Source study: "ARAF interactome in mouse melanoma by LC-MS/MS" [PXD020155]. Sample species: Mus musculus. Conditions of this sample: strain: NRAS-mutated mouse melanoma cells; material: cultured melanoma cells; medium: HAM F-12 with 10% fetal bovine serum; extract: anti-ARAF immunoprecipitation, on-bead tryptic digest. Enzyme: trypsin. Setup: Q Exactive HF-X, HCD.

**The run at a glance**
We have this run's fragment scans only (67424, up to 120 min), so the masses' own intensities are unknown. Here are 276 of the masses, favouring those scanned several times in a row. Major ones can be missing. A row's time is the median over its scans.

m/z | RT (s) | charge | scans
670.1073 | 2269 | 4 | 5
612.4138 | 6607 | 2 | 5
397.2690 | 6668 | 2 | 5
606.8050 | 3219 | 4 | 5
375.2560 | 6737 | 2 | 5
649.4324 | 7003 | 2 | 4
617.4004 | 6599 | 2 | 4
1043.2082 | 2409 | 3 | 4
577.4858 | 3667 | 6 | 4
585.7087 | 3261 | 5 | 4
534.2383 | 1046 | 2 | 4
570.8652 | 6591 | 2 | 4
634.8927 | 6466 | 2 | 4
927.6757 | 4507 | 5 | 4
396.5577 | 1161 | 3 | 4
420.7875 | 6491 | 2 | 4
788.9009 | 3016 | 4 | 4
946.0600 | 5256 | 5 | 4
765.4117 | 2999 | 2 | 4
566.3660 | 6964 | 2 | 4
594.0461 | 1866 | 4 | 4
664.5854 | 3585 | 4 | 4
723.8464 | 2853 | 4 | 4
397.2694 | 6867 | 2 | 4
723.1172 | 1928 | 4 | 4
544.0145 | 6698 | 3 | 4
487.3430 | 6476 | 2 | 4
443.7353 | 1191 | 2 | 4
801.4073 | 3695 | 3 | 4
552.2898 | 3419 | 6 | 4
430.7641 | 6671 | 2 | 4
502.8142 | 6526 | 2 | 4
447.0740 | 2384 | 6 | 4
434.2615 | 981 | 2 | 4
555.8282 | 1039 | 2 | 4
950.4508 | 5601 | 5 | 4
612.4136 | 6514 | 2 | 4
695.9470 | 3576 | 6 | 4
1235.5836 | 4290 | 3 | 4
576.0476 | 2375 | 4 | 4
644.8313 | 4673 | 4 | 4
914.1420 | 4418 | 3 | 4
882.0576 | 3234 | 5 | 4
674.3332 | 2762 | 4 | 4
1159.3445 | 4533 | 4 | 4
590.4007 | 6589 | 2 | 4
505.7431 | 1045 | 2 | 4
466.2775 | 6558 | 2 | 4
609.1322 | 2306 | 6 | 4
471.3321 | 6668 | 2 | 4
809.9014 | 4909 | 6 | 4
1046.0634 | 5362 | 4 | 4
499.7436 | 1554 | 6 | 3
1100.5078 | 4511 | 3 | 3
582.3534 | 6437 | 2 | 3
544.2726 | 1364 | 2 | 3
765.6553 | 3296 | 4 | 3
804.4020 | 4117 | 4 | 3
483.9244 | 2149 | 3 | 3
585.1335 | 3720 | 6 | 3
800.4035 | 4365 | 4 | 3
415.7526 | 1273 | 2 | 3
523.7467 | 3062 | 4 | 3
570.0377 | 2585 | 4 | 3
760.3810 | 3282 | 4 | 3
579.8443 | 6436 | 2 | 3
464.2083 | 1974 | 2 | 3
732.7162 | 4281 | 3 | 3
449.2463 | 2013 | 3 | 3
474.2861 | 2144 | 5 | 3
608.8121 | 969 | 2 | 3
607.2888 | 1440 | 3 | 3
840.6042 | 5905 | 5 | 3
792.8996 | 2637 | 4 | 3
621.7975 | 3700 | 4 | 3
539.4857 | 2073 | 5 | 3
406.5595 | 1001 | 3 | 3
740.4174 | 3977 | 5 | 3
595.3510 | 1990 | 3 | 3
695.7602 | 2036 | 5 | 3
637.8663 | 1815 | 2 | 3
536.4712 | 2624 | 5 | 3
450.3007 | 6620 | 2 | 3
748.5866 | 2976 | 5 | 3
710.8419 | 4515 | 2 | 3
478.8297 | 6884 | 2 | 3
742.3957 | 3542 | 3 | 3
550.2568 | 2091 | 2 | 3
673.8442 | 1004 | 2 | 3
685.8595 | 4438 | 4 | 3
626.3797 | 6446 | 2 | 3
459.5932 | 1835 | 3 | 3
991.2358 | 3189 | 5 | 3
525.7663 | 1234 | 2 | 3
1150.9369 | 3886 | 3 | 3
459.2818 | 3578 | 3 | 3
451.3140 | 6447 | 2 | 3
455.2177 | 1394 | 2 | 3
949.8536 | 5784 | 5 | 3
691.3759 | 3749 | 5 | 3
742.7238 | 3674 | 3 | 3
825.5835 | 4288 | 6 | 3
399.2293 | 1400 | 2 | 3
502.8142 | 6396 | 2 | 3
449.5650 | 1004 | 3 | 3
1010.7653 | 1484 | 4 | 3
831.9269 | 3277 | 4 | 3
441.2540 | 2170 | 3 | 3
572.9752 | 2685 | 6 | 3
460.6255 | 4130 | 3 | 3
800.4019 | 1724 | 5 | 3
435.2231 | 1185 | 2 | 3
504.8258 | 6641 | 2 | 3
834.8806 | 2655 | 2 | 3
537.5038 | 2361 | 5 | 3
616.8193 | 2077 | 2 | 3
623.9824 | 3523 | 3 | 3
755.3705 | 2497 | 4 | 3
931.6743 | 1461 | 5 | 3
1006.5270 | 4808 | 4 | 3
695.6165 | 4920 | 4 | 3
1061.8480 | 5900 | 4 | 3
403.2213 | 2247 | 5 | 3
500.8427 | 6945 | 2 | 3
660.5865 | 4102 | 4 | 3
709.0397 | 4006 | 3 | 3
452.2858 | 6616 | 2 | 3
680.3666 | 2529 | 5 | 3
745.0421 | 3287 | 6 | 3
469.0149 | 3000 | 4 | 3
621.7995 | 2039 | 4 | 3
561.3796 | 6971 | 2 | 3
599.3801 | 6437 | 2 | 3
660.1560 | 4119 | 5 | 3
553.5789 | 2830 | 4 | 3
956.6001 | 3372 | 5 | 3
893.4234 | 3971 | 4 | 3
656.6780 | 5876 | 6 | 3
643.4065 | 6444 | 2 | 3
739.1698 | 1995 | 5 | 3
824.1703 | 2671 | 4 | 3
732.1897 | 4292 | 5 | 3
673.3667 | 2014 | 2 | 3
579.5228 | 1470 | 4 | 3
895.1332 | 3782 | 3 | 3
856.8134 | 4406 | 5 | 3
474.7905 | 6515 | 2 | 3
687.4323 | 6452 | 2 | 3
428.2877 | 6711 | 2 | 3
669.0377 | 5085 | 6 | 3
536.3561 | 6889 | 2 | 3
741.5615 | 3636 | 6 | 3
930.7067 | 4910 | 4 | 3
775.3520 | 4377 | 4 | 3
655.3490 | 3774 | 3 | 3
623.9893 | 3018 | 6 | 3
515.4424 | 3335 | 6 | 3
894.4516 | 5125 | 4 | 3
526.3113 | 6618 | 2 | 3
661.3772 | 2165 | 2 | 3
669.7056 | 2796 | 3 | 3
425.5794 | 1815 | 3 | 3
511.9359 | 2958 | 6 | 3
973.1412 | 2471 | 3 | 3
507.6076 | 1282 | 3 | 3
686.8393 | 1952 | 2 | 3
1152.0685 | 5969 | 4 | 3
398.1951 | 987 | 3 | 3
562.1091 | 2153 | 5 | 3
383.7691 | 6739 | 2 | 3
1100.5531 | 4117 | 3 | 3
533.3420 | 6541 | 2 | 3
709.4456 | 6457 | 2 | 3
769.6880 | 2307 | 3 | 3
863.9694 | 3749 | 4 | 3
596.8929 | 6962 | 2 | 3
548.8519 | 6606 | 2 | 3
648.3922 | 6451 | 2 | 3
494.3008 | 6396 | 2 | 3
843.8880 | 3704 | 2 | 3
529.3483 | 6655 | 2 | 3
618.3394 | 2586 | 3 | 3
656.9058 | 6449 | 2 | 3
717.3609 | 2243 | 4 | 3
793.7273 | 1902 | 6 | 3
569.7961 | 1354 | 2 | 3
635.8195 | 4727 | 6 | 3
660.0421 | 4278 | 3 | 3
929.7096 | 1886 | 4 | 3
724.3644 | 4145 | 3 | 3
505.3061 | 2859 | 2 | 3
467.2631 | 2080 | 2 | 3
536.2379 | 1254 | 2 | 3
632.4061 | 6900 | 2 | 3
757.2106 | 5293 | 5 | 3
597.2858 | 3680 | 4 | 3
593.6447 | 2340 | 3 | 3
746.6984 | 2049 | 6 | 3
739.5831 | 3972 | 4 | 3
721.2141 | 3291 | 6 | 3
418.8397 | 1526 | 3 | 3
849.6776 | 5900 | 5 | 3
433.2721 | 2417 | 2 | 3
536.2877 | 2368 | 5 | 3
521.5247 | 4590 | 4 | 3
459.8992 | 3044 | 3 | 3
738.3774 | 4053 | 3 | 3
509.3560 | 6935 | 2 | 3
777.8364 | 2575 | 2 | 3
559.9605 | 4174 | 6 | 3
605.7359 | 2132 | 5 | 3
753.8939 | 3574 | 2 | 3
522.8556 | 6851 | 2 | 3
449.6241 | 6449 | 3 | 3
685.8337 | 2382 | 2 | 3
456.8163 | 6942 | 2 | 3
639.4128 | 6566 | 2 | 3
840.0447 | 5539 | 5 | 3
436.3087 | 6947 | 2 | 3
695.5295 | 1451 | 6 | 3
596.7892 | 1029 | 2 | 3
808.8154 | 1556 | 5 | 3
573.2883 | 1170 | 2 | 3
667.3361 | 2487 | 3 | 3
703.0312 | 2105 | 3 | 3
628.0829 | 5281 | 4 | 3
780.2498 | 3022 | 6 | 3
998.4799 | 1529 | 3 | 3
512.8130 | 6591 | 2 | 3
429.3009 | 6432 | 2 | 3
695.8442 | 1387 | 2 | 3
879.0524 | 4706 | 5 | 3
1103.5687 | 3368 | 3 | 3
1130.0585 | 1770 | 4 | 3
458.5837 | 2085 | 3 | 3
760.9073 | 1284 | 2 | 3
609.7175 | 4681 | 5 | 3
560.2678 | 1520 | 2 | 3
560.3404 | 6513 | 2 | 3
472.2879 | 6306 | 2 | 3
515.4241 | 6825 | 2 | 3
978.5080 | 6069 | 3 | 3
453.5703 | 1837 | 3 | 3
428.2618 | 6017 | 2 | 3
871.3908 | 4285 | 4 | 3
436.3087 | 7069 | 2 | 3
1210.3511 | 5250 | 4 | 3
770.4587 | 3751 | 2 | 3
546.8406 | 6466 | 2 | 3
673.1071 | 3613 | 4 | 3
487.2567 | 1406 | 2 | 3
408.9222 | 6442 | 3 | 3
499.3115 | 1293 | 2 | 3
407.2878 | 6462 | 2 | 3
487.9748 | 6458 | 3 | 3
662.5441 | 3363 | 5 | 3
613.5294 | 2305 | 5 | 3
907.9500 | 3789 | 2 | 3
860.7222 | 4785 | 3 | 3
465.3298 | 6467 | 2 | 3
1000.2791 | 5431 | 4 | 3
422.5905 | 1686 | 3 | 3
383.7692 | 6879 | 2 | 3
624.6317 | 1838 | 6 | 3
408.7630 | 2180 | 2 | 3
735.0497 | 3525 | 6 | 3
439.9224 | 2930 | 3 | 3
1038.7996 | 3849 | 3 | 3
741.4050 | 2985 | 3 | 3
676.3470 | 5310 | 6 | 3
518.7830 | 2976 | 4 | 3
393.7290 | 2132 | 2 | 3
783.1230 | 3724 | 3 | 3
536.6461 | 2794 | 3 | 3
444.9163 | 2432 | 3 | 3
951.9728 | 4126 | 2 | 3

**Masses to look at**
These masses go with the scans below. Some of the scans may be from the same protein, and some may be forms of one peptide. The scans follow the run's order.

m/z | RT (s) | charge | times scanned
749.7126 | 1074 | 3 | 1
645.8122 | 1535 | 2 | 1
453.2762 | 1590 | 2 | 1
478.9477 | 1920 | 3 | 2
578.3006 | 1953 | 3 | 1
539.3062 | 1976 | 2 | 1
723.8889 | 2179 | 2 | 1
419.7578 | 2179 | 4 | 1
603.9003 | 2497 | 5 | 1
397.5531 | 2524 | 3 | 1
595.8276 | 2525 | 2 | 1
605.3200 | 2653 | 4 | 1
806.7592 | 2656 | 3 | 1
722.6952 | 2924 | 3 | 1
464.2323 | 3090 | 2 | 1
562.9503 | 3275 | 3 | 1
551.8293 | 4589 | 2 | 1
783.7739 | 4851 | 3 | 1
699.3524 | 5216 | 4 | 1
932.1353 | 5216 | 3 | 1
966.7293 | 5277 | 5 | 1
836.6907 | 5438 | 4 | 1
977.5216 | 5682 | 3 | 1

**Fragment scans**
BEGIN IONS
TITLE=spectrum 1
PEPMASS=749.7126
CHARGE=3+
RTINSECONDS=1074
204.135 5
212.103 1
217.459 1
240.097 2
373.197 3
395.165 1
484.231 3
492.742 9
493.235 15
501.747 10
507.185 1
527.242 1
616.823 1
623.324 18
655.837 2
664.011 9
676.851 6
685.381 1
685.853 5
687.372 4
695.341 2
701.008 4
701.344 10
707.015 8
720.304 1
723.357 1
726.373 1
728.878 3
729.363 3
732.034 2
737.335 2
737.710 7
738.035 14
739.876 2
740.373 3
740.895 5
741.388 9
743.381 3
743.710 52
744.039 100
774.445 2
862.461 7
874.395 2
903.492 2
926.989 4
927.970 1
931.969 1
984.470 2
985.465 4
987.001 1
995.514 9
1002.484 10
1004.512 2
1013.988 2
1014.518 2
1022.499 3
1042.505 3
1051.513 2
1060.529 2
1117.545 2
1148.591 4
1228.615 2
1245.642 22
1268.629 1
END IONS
Best hit: QEHEGRHKPGSTETRALEGK, probability 99%
Labelled peaks: y2 +GK 204.135, y7 774.445, y8 +E 903.492, y11 +GST 1148.591, y12 +P 1245.642, y12++ 623.324, y13++ +K 687.372, y16++ +GRH 862.461, y17++ +E 926.989, y18++ +H 995.514, y18+++ 664.011, b3 +QEH 395.165, b6 +EGR 737.335, b7 +H 874.395, b8 +K 1002.484, b8++ 501.747, b18++ 1022.499, y12-NH3 1228.615, y18-NH3++ 987.001, y19-NH3++ 1051.513, b2-H2O 240.097, b4-NH3 507.185, b6-NH3 720.304, b8-H2O 984.470, b8-NH3 985.465, b8-H2O++ 492.742, b8-NH3++ 493.235, b18-NH3++ 1013.988, b19-NH3++ 1042.505, precursor-H2O+++ 743.710, precursor-NH3+++ 744.039

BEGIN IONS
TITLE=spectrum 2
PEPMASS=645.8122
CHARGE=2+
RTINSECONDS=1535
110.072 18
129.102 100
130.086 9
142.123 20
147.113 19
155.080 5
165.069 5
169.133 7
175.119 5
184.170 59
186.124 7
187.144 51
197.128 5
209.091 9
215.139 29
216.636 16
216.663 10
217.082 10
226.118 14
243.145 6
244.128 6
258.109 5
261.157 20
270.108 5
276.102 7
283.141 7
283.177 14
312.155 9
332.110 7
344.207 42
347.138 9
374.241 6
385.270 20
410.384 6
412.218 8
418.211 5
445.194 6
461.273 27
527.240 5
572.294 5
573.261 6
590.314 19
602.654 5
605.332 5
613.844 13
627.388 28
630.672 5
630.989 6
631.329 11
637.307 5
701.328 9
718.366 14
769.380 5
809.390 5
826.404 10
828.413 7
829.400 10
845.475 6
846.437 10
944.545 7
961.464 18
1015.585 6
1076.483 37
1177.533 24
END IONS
Best hit: ITDDQQESLNK, probability 99%
Labelled peaks: y1 +K 147.113, y2 +N 261.157, y3 +L 374.241, y4 +S 461.273, y5 +E 590.314, y6 +Q 718.366, y7 +Q 846.437, y8 +D 961.464, y9 +D 1076.483, y10 +T 1177.533, b2 +IT 215.139, b4 +DD 445.194, b5 +Q 573.261, y1-H2O 129.102, y1-NH3 130.086, y2-H2O 243.145, y2-NH3 244.128, y7-H2O 828.413, y7-NH3 829.400, b2-H2O 197.128, b3-H2O 312.155, a2 187.144, precursor-NH3++ 637.307, TDD internal 332.110

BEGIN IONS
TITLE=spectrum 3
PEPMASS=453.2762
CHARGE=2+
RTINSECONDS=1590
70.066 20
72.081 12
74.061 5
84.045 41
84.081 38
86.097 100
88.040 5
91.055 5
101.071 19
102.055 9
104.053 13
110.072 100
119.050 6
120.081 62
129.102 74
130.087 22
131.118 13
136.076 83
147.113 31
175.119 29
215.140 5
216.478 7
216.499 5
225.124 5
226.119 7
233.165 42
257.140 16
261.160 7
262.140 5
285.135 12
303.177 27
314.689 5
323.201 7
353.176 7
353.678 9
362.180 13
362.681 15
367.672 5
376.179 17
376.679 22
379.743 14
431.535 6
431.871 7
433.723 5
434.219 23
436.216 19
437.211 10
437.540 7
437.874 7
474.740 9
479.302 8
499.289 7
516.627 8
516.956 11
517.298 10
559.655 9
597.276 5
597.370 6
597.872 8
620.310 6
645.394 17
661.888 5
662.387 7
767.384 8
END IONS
Best hit: FLKEQIK, probability 95%
Labelled peaks: y1 +K 147.113, y4 +EQI 517.298, y5 +K 645.394, y5++ 323.201, y6++ +L 379.743, b2 +FL 261.160, y1-H2O 129.102, y1-NH3 130.087, y4-H2O 499.289, y5-NH3++ 314.689, a2 233.165, E-H2O immonium 84.045, K-NH3 immonium 84.081, L/I immonium 86.097, Q immonium 101.071, E immonium 102.055, F immonium 120.081

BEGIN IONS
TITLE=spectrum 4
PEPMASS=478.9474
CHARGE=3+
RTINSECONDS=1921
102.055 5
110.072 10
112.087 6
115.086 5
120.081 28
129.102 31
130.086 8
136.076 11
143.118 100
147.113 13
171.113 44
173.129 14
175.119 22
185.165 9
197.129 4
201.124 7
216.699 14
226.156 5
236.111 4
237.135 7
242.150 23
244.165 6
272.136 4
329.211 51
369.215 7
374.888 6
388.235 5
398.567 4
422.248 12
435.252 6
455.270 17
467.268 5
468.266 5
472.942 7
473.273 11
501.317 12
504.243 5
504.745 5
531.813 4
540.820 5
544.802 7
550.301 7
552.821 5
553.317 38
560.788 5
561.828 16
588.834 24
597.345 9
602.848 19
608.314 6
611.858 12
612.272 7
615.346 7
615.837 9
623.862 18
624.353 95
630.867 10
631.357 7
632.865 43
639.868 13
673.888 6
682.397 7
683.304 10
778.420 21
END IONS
Best hit: AVAAPRPDRLVNR, probability 99%
Labelled peaks: y1 +R 175.119, y4 +LVN 501.317, y5++ +R 329.211, y7++ +PD 435.252, y9++ +PR 561.828, y10++ +A 597.345, y10+++ 398.567, y11++ +A 632.865, y11+++ 422.248, y12++ +V 682.397, y12+++ 455.270, b2 +AV 171.113, b3 +A 242.150, b8 778.420, b12++ 630.867, y2-NH3 272.136, y9-H2O++ 552.821, y9-NH3++ 553.317, y10-NH3++ 588.834, y11-H2O++ 623.862, y11-NH3++ 624.353, y12-NH3++ 673.888, a2 143.118, precursor-H2O+++ 472.942, precursor-NH3+++ 473.273, R-NH3 immonium 112.087

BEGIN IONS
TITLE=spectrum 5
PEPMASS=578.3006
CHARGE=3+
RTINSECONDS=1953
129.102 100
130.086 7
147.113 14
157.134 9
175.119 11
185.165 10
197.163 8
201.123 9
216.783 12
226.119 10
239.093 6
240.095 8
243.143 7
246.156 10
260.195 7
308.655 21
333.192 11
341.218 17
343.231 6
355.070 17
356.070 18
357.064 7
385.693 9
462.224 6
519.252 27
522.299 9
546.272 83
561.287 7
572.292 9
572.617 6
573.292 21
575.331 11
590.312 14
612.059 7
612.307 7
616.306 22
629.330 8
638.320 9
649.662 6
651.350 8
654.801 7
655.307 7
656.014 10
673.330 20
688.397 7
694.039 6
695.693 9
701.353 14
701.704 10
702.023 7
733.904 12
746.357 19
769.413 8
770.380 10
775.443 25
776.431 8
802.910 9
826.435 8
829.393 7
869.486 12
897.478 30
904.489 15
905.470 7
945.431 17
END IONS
Best hit: KITDDQQESLNKWK, probability 99%
Labelled peaks: y1 +K 147.113, y2 +W 333.192, y4 +NK 575.331, y6 +SL 775.443, y7 +E 904.489, y10++ +DQQ 638.320, y12++ +TD 746.357, y13++ +I 802.910, b3 +KIT 343.231, b5 +DD 573.292, b6 +Q 701.353, b7 +Q 829.393, y1-H2O 129.102, y1-NH3 130.086, precursor-H2O+++ 572.292, precursor-NH3+++ 572.617

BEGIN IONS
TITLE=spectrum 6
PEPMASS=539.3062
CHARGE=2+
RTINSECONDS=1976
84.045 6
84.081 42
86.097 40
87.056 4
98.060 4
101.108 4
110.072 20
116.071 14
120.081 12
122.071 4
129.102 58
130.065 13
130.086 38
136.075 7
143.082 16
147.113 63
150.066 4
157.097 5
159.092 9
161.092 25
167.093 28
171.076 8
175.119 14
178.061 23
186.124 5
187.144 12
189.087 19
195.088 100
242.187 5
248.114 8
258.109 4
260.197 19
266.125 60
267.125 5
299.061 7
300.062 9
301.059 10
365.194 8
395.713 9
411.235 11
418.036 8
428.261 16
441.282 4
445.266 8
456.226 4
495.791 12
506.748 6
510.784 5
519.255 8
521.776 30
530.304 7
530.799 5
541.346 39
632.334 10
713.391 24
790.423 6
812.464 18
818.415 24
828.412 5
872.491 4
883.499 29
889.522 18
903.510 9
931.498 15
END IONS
Best hit: STSSRLWLK, probability 99%
Labelled peaks: y1 +K 147.113, y2 +L 260.197, y7 889.522, y7++ 445.266, y8++ +T 495.791, b2 +ST 189.087, b5 +SSR 519.255, b6 +L 632.334, b7 +W 818.415, b8 +L 931.498, y1-H2O 129.102, y1-NH3 130.086, y2-H2O 242.187, y4-H2O 541.346, y7-NH3 872.491, b2-H2O 171.076, b3-H2O 258.109, a2 161.092, a7 790.423, a8 903.510, precursor-H2O++ 530.304, K-NH3 immonium 84.081, L/I immonium 86.097, K immonium 101.108, W immonium 159.092

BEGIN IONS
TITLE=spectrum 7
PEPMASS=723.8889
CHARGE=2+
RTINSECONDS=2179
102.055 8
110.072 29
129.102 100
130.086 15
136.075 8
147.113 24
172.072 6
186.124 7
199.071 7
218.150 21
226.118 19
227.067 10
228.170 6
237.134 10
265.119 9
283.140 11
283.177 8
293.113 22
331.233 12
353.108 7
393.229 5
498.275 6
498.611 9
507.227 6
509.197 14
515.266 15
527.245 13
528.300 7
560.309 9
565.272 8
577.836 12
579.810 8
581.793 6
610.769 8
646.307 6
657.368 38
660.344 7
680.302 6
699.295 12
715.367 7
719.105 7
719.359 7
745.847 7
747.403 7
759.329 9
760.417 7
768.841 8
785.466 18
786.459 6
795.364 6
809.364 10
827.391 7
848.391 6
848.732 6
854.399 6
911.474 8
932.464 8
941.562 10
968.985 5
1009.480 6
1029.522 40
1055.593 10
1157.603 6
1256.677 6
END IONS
Best hit: YEVNGVKPSIGQR, probability 99%
Labelled peaks: y5 560.309, y6 +P 657.368, y7 +K 785.466, y7++ 393.229, y9 +GV 941.562, y10 +N 1055.593, y10++ 528.300, y11++ +V 577.836, b2 +YE 293.113, a2 265.119, precursor-NH3++ 715.367, E immonium 102.055, Y immonium 136.075

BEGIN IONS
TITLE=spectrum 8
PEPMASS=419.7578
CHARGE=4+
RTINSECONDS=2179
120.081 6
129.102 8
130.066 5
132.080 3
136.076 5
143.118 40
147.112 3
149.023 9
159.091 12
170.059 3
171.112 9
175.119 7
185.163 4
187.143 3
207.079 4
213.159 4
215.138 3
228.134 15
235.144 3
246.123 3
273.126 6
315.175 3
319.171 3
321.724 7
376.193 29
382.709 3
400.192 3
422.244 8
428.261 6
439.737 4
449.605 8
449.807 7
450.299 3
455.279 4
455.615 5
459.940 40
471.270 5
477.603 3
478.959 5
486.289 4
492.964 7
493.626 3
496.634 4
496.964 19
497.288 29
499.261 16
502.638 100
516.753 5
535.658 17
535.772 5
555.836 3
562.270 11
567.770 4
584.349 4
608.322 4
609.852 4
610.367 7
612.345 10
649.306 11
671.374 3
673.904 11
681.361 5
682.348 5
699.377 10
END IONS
Against scan 4, this peptide measures about 241.18 Da heavier. Shared peaks include scan 4's b2. Moved by the same mass, divided by the ion's charge: that scan's y7++ to 555.836 (y9++ here), y10+++ to 478.959 (y12+++ here), y11+++ to 502.638 (y13+++ here), y12+++ to 535.658 (y14+++ here).
Best hit: AVAAPRPDRLVNRLK, probability 95%
Labelled peaks: y1 +K 147.112, y9++ 555.836, y11+++ +PR 455.279, y12+++ +A 478.959, y13+++ +A 502.638, y14+++ +V 535.658, b2 +AV 171.112, y1-H2O 129.102, y11-NH3++ 673.904, a2 143.118, y11+++ 13C 455.615

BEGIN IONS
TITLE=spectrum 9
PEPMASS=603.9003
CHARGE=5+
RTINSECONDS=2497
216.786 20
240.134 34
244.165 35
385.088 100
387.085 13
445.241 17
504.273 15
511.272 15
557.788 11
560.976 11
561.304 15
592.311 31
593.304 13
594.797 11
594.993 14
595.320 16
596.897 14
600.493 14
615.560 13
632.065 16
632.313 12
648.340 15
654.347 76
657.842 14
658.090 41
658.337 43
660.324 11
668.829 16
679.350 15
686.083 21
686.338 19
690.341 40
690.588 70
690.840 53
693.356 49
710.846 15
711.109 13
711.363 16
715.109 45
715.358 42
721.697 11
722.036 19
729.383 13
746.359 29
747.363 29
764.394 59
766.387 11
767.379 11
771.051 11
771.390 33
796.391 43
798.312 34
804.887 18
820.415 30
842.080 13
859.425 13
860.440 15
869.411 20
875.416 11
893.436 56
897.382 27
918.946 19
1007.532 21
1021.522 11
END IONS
Best hit: GTVSFHSHSDHRFLGTVEKEATFSNPK, probability 99%
Labelled peaks: y2 +PK 244.165, y4 +SN 445.241, y5 +F 592.311, y6 +T 693.356, y7 +A 764.394, y8 +E 893.436, y9 +K 1021.522, y9++ 511.272, y17+++ 654.347, y19+++ +SD 721.697, y20+++ +H 767.379, y21+++ +S 796.391, y22+++ +H 842.080, b14++ 804.887, y7-NH3 747.363, y8-H2O 875.416, b3-H2O 240.134, precursor-NH3^5 600.493, y19+++ 13C 722.036

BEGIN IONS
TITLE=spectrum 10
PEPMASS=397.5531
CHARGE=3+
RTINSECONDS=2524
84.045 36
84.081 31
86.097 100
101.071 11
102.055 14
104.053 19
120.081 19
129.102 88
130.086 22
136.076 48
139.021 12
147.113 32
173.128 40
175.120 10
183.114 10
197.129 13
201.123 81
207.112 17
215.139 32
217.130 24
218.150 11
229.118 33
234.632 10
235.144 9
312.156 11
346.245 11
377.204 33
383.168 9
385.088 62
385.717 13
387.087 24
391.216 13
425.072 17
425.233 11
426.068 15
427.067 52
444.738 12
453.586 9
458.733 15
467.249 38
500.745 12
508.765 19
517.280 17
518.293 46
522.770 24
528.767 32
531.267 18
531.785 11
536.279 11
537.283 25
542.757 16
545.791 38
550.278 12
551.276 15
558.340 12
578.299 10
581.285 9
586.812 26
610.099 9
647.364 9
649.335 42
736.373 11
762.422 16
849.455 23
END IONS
Best hit: VELSLMGDKAK, probability 99%
Labelled peaks: y1 +K 147.113, y2 +A 218.150, y3 +K 346.245, y5 +GD 518.293, y6 +M 649.335, y7 +L 762.422, y8 +S 849.455, y8++ 425.233, b2 +VE 229.118, b10++ 522.770, y1-H2O 129.102, y1-NH3 130.086, y10-H2O++ 537.283, a2 201.123, E-H2O immonium 84.045, K-NH3 immonium 84.081, L/I immonium 86.097, E immonium 102.055, M immonium 104.053

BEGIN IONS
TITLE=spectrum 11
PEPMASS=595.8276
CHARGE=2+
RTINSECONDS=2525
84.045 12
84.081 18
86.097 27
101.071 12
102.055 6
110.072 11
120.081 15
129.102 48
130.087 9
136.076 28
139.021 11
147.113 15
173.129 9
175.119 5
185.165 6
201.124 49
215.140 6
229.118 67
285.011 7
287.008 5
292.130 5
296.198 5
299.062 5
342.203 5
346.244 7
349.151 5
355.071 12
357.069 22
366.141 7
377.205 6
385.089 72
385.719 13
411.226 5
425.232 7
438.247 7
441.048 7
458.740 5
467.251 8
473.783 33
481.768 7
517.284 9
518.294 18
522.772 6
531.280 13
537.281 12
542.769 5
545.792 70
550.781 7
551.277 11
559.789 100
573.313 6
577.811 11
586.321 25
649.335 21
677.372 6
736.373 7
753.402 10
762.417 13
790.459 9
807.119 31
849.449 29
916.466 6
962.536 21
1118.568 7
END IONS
Same neutral mass as scan 10, at another charge and at about the same time. Shared peaks include that scan's b10++, y1, y3, y5, y6, y7, y8 and y8++.
Best hit: VELSLMGDKAK, probability 99%
Labelled peaks: y1 +K 147.113, y3 +KA 346.244, y5 +GD 518.294, y6 +M 649.335, y7 +L 762.417, y8 +S 849.449, y8++ 425.232, y9 +L 962.536, y9++ 481.768, b2 +VE 229.118, b3 +L 342.203, b10++ 522.772, y1-H2O 129.102, y1-NH3 130.087, y10-H2O++ 537.281, b4-H2O 411.226, a2 201.124, E-H2O immonium 84.045, K-NH3 immonium 84.081, L/I immonium 86.097, E immonium 102.055

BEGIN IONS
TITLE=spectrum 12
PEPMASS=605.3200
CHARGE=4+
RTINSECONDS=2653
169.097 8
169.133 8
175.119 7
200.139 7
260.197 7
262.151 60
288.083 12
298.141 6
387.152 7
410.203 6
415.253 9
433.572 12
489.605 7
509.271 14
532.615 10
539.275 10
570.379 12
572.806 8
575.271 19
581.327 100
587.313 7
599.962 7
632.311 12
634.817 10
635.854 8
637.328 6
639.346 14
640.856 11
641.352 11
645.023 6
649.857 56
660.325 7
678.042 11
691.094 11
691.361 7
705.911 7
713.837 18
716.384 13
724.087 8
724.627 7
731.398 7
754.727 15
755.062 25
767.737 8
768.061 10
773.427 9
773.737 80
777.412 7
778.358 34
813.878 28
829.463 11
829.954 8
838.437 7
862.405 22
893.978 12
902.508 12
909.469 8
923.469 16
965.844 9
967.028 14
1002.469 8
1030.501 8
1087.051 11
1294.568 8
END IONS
Best hit: VGDDVEFEVSSDRRTGKPIAIK, probability 90%
Labelled peaks: y2 +IK 260.197, y10++ 570.379, y16++ 902.508, y17++ +E 967.028, y17+++ 645.023, y18+++ +V 678.042, y19+++ +D 716.384, y20+++ +D 754.727, y21+++ +G 773.737, b4 387.152, y13-H2O++ 705.911, GDD internal 288.083, y20+++ 13C 755.062

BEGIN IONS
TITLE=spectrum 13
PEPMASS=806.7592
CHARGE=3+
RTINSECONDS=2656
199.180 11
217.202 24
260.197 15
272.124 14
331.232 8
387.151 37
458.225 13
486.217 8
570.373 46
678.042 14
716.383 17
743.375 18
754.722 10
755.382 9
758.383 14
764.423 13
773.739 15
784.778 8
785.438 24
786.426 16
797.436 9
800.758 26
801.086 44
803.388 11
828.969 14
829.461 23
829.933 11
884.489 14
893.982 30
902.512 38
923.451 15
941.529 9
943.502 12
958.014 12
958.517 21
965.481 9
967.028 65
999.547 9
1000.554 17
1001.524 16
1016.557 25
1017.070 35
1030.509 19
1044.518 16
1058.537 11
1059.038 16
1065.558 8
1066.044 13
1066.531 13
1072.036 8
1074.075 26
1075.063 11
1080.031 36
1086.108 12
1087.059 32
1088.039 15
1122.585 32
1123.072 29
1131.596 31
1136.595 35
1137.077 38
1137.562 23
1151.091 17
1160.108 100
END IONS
Same neutral mass as scan 12, at another charge and at about the same time. Shared peaks include that scan's b4, y2, y10++, y16++, y17++, y19+++ and y21+++.
Best hit: VGDDVEFEVSSDRRTGKPIAIK, probability 99%
Labelled peaks: y2 +IK 260.197, y3 +A 331.232, y10++ 570.373, y15++ 828.969, y16++ +F 902.512, y17++ +E 967.028, y18++ +V 1016.557, y19++ +D 1074.075, y19+++ 716.383, y20++ +D 1131.596, y21++ +G 1160.108, y21+++ 773.739, b3 +VGD 272.124, b4 +D 387.151, b5 +V 486.217, b19++ 1044.518, b20++ +A 1080.031, b21++ +I 1136.595, y16-NH3++ 893.982, y17-H2O++ 958.014, y17-NH3++ 958.517, y19-NH3++ 1065.558, y20-H2O++ 1122.585, y20-NH3++ 1123.072, y21-H2O++ 1151.091, a5 458.225, precursor-H2O+++ 800.758, precursor-NH3+++ 801.086

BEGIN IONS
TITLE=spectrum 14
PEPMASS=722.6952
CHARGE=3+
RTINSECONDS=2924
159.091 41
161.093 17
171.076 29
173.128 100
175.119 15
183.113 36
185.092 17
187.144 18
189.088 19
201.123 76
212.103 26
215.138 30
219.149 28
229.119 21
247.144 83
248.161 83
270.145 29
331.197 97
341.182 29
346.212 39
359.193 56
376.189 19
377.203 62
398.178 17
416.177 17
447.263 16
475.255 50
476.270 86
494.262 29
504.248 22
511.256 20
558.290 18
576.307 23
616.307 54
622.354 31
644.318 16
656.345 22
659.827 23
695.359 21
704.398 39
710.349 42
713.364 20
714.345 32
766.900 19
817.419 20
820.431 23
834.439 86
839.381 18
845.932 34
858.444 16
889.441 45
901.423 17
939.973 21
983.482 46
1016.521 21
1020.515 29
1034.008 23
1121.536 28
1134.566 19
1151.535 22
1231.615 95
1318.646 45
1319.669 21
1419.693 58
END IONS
Best hit: VTSTSGTITSPNWPDKYPSK, probability 99%
Labelled peaks: y3 +PSK 331.197, y4 +Y 494.262, y5 +K 622.354, y7 +PD 834.439, y8 +W 1020.515, y9 +N 1134.566, y10 +P 1231.615, y10++ 616.307, y11 +S 1318.646, y11++ 659.827, y12 +T 1419.693, y12++ 710.349, y13++ +I 766.900, y14++ +T 817.419, y15++ +G 845.932, y16++ +S 889.441, y17++ +T 939.973, y18++ +S 983.482, y19++ +T 1034.008, b2 +VT 201.123, b2-H2O 183.113, b3-H2O 270.145, a2 173.128, TS-CO internal 161.093, TS-H2O internal 171.076, SP internal 185.092, TI-CO internal 187.144, TS internal 189.088, PN internal 212.103, TI internal 215.138, PDK internal 341.182, SGTI internal 359.193, PDKY internal 504.248, W immonium 159.091

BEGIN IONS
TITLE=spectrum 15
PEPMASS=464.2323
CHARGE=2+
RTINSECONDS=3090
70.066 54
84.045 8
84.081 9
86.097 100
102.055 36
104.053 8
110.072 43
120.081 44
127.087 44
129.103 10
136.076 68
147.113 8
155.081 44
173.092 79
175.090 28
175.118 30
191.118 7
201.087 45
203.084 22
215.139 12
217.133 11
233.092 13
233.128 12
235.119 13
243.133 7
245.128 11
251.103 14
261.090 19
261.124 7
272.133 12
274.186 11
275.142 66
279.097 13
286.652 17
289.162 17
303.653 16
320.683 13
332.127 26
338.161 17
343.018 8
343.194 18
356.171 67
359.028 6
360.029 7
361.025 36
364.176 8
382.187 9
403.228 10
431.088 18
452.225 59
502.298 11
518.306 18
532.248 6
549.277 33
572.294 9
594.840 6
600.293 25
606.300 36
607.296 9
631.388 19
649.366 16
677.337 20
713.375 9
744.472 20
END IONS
Best hit: YDFVEVR, probability 95%
Labelled peaks: y1 +R 175.118, y2 +V 274.186, y3 +E 403.228, y4 +V 502.298, y5 +F 649.366, b2 +YD 279.097, b2-H2O 261.090, a2 251.103, E-H2O immonium 84.045, E immonium 102.055, F immonium 120.081, Y immonium 136.076
Probably co-isolated: AFHPFIAGPYNR, charge 3, m/z 463.91; its peaks: y2 289.162, b3 356.171, y3 452.225, y4 549.277, b5 600.293, y5 606.300, y6 677.337, b6 713.375

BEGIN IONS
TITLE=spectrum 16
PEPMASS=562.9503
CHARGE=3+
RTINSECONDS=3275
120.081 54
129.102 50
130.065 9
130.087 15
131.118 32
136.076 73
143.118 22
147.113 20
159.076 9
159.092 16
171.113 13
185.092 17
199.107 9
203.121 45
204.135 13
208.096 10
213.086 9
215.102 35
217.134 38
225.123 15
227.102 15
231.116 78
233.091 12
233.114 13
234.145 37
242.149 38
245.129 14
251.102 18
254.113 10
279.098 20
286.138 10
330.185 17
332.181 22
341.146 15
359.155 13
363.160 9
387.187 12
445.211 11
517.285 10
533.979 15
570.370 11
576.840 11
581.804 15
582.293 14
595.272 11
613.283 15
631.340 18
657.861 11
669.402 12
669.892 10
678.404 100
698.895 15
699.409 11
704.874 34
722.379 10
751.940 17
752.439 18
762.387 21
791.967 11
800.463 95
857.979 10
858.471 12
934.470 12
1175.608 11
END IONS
Best hit: YDFVEVRSGLTADSK, probability 99%
Labelled peaks: y1 +K 147.113, y2 +S 234.145, y10++ 517.285, y11++ +E 581.804, y12++ +V 631.340, y13++ +F 704.874, y14++ +D 762.387, b2 +YD 279.098, y1-H2O 129.102, y1-NH3 130.087, a2 251.102, F immonium 120.081, Y immonium 136.076

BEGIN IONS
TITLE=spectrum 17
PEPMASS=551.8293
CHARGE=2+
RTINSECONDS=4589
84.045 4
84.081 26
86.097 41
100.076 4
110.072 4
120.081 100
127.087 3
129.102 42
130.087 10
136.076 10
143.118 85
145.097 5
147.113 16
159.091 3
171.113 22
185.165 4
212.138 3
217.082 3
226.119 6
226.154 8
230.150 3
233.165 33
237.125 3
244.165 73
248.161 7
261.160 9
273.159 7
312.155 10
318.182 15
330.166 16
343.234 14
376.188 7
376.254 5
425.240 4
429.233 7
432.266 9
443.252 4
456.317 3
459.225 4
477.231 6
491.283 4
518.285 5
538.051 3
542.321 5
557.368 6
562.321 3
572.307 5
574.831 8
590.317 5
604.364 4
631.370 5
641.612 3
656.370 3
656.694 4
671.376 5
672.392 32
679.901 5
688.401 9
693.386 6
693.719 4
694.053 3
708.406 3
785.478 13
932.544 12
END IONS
Best hit: GIFLDTIVPK, probability 99%
Labelled peaks: y1 +K 147.113, y2 +P 244.165, y3 +V 343.234, y4 +I 456.317, y5 +T 557.368, y6 +D 672.392, y7 +L 785.478, y8 +F 932.544, b2 +GI 171.113, b3 +F 318.182, y1-H2O 129.102, y1-NH3 130.087, y2-H2O 226.154, a2 143.118, DT internal 217.082, IF-CO internal 233.165, IF internal 261.160, LDT-H2O internal 312.155, LDT internal 330.166, FLD internal 376.188, DTIV internal 429.233, LDTI internal 443.252, FLDT internal 477.231, K-NH3 immonium 84.081, L/I immonium 86.097, F immonium 120.081

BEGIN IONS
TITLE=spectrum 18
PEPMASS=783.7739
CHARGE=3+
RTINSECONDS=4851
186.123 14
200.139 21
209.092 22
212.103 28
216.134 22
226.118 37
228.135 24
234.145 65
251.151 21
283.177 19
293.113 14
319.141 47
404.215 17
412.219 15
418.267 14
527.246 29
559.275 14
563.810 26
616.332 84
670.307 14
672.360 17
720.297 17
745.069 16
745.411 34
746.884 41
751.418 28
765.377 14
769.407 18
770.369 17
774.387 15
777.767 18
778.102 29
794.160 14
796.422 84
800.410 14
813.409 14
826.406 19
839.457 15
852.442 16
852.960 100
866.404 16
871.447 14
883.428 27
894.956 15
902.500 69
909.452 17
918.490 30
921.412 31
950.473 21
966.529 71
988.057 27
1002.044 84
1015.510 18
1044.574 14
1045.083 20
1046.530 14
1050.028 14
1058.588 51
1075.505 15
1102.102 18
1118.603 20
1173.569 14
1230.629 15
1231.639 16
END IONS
Best hit: FNRLNRLTTDFNVIVQALSK, probability 90%
Labelled peaks: y2 +SK 234.145, y4 +AL 418.267, b10++ 616.332, b12++ +FN 746.884, b13++ +V 796.422, b14++ +I 852.960, b15++ +V 902.500, b16++ +Q 966.529, b17++ +A 1002.044, b18++ +L 1058.588, b19++ +S 1102.102, y2-H2O 216.134, precursor-H2O+++ 777.767, precursor-NH3+++ 778.102, LN-CO internal 200.139, LN internal 228.135

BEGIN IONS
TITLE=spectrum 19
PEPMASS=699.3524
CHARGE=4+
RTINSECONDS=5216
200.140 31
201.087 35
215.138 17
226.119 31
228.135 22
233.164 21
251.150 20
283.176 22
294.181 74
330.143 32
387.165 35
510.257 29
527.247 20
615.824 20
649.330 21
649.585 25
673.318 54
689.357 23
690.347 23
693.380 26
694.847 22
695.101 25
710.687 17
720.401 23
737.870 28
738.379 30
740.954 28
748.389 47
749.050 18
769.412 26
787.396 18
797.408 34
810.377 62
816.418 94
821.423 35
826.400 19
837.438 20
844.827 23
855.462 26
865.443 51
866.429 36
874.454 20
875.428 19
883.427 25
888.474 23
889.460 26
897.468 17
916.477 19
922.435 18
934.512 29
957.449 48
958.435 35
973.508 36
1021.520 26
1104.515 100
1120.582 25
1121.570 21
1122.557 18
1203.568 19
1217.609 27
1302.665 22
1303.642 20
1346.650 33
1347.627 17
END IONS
Best hit: EAFGFIERGDVVKEIFFHYSEFK, probability 99%
Labelled peaks: y2 +FK 294.181, y4 +SE 510.257, y5 +Y 673.318, y6 +H 810.377, y7 +F 957.449, y8 +F 1104.515, y9 +I 1217.609, y10 +E 1346.650, y11++ +K 737.870, y12++ +V 787.396, y17+++ 710.687, y18+++ +I 748.389, y19+++ +F 797.408, y20+++ +G 816.418, y21+++ +F 865.443, y21++++ 649.330, b2 +EA 201.087, b22+++ 883.427, b3-H2O 330.143, b4-H2O 387.165, b11-H2O 1203.568, b12-H2O 1302.665, b12-NH3 1303.642, b15-NH3++ 837.438, precursor-H2O++++ 694.847, precursor-NH3++++ 695.101, y21++++ 13C 649.585

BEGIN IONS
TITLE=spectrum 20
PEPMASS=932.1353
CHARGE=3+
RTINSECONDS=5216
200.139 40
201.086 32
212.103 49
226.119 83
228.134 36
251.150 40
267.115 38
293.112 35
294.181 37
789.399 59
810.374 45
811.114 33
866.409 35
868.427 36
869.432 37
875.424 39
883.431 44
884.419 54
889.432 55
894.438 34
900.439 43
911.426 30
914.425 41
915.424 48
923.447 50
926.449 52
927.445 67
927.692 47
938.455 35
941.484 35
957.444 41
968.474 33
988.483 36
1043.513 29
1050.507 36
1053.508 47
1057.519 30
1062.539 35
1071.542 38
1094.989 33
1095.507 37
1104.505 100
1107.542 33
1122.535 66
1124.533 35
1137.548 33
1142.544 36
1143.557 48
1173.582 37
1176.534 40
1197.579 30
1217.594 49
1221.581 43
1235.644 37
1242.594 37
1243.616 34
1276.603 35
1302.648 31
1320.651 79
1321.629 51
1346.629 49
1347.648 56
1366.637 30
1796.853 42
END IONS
The same neutral mass as scan 19, in a different charge state and at about the same time. Recurring here: that scan's b2, y2, y6, y7, y8, y9 and y10.
Best hit: EAFGFIERGDVVKEIFFHYSEFK, probability 99%
Labelled peaks: y2 +FK 294.181, y6 810.374, y7 +F 957.444, y8 +F 1104.505, y9 +I 1217.594, y10 +E 1346.629, y14++ 894.438, b2 +EA 201.086, b11 1221.581, b12 +V 1320.651, b14++ +KE 789.399, b12-H2O 1302.648, b21-NH3++ 1242.594, precursor-NH3+++ 926.449

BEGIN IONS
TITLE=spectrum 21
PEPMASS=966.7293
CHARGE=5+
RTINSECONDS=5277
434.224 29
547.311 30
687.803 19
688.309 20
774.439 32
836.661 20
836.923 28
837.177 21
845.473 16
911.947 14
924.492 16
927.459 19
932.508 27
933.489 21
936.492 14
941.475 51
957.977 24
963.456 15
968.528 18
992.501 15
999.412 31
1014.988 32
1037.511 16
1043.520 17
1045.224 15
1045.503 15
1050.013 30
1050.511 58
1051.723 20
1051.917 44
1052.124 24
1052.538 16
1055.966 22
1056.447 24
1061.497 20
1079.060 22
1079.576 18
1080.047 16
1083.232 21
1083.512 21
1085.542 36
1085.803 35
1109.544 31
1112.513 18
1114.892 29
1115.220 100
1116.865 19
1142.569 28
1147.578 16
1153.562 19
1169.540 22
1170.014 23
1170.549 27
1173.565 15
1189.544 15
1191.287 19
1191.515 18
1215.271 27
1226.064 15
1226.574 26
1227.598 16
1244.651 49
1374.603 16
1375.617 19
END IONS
Best hit: not identified

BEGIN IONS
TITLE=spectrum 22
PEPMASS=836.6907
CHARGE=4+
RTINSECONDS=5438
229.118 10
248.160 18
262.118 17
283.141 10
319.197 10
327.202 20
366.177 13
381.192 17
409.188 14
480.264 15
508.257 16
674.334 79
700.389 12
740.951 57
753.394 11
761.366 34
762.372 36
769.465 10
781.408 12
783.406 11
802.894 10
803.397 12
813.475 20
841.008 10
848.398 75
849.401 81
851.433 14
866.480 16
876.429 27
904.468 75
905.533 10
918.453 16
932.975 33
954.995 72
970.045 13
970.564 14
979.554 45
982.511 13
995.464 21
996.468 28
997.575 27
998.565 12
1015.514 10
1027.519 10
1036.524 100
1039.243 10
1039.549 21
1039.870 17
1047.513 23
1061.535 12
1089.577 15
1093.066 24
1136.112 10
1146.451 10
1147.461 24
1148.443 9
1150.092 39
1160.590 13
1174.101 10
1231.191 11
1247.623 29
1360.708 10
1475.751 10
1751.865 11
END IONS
Best hit: EVATDVRLLPQGTVIFEDISIEHFEGTVTK, probability 99%
Labelled peaks: y2 +TK 248.160, y7 781.408, y8 +H 918.453, y9 +E 1047.513, y10 +I 1160.590, y11 +S 1247.623, y12 +I 1360.708, y13 +D 1475.751, y14++ +E 802.894, y15 +F 1751.865, y15++ 876.429, y16++ +I 932.975, y17++ +V 982.511, y19++ +GT 1061.535, y21++ +PQ 1174.101, b2 +EV 229.118, b9 997.575, b7-H2O 753.394, b8-H2O 866.480, b9-H2O 979.554, PQG internal 283.141, y14++ 13C 803.397

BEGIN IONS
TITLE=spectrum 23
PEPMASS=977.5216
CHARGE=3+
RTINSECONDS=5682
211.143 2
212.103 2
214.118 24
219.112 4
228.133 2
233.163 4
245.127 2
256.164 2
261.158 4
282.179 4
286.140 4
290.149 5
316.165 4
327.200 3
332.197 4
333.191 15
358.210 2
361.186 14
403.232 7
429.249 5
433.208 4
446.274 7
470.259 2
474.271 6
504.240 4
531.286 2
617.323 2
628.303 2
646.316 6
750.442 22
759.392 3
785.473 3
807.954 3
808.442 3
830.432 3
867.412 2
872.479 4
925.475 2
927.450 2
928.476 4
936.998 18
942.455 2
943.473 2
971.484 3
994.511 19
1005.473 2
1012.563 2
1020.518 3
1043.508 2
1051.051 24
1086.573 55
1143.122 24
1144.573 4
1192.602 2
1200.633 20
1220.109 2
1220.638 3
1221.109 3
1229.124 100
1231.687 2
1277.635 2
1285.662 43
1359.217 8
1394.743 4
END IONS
Best hit: AAAFLGDIALDEEDLRAFQVQQAAVLR, probability 99%
Labelled peaks: y7 785.473, y13++ 750.442, y14++ +D 807.954, y15++ +E 872.479, y16++ +E 936.998, y17++ +D 994.511, y18++ +L 1051.051, y19++ +A 1086.573, y20++ +I 1143.122, y21++ +D 1200.633, y22++ +G 1229.124, y23++ +L 1285.662, y24++ +F 1359.217, y25++ +A 1394.743, b3 +AAA 214.118, b4 +F 361.186, b5 +L 474.271, b6 +G 531.286, b7 +D 646.316, b8 +I 759.392, b9 +A 830.432, y16-NH3++ 928.476, y22-NH3++ 1220.638, b7-H2O 628.303, b22-H2O++ 1192.602, a4 333.191, a5 446.274, AF internal 219.112, QV internal 228.133, FL-CO internal 233.163, FL internal 261.158, LGD internal 286.140, AAF internal 290.149, AFL internal 332.197, AAFL internal 403.232, FLGD internal 433.208

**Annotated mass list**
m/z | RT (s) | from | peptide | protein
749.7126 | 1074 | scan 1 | QEHEGRHKPGSTETRALEGK | Ssb
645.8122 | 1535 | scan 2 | ITDDQQESLNK | Ssb
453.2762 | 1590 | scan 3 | FLKEQIK | Ssb
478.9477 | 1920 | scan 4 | AVAAPRPDRLVNR | Csde1
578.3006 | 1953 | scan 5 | KITDDQQESLNKWK | Ssb
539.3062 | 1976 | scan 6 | STSSRLWLK | Bmp1
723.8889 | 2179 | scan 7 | YEVNGVKPSIGQR | Bmp1
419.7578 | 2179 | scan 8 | AVAAPRPDRLVNRLK | Csde1
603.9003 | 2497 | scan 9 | GTVSFHSHSDHRFLGTVEKEATFSNPK | Csde1
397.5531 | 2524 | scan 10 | VELSLMGDKAK | Akap1
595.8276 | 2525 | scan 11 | VELSLMGDKAK | Akap1
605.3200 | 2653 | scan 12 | VGDDVEFEVSSDRRTGKPIAIK | Csde1
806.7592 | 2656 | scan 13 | VGDDVEFEVSSDRRTGKPIAIK | Csde1
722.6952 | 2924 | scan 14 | VTSTSGTITSPNWPDKYPSK | Bmp1
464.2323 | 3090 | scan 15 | YDFVEVR | Bmp1 (or a close relative)
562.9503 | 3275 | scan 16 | YDFVEVRSGLTADSK | Bmp1
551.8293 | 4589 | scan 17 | GIFLDTIVPK | Bmp1
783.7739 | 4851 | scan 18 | FNRLNRLTTDFNVIVQALSK | Ssb
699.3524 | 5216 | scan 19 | EAFGFIERGDVVKEIFFHYSEFK | Csde1
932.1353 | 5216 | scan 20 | EAFGFIERGDVVKEIFFHYSEFK | Csde1
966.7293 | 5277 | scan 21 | unlabelled | -
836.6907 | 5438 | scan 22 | EVATDVRLLPQGTVIFEDISIEHFEGTVTK | Csde1
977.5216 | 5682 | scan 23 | AAAFLGDIALDEEDLRAFQVQQAAVLR | Bmp1

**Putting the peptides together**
- Scans 1, 2, 3, 5 and 18: 5 peptides of Lupus La protein homolog (Ssb, P32067). These scans cover residues 35-41, 55-74, 209-228 and 316-329 of its 415 residues.
- Scans 4, 8, 9, 12, 13, 19, 20 and 22: 6 peptides of Cold shock domain-containing protein E1 (Csde1, Q91W50). These scans cover residues 65-86, 195-217, 240-269, 416-442 and 744-758 of its 798 residues.
- Scans 6, 7, 14, 15, 16, 17 and 23: 7 peptides of Bone morphogenetic protein 1 (Bmp1, P98063). These scans cover residues 56-82, 285-307, 525-533, 651-665 and 756-775 of its 991 residues. 1 of the peptides could also come from a close relative.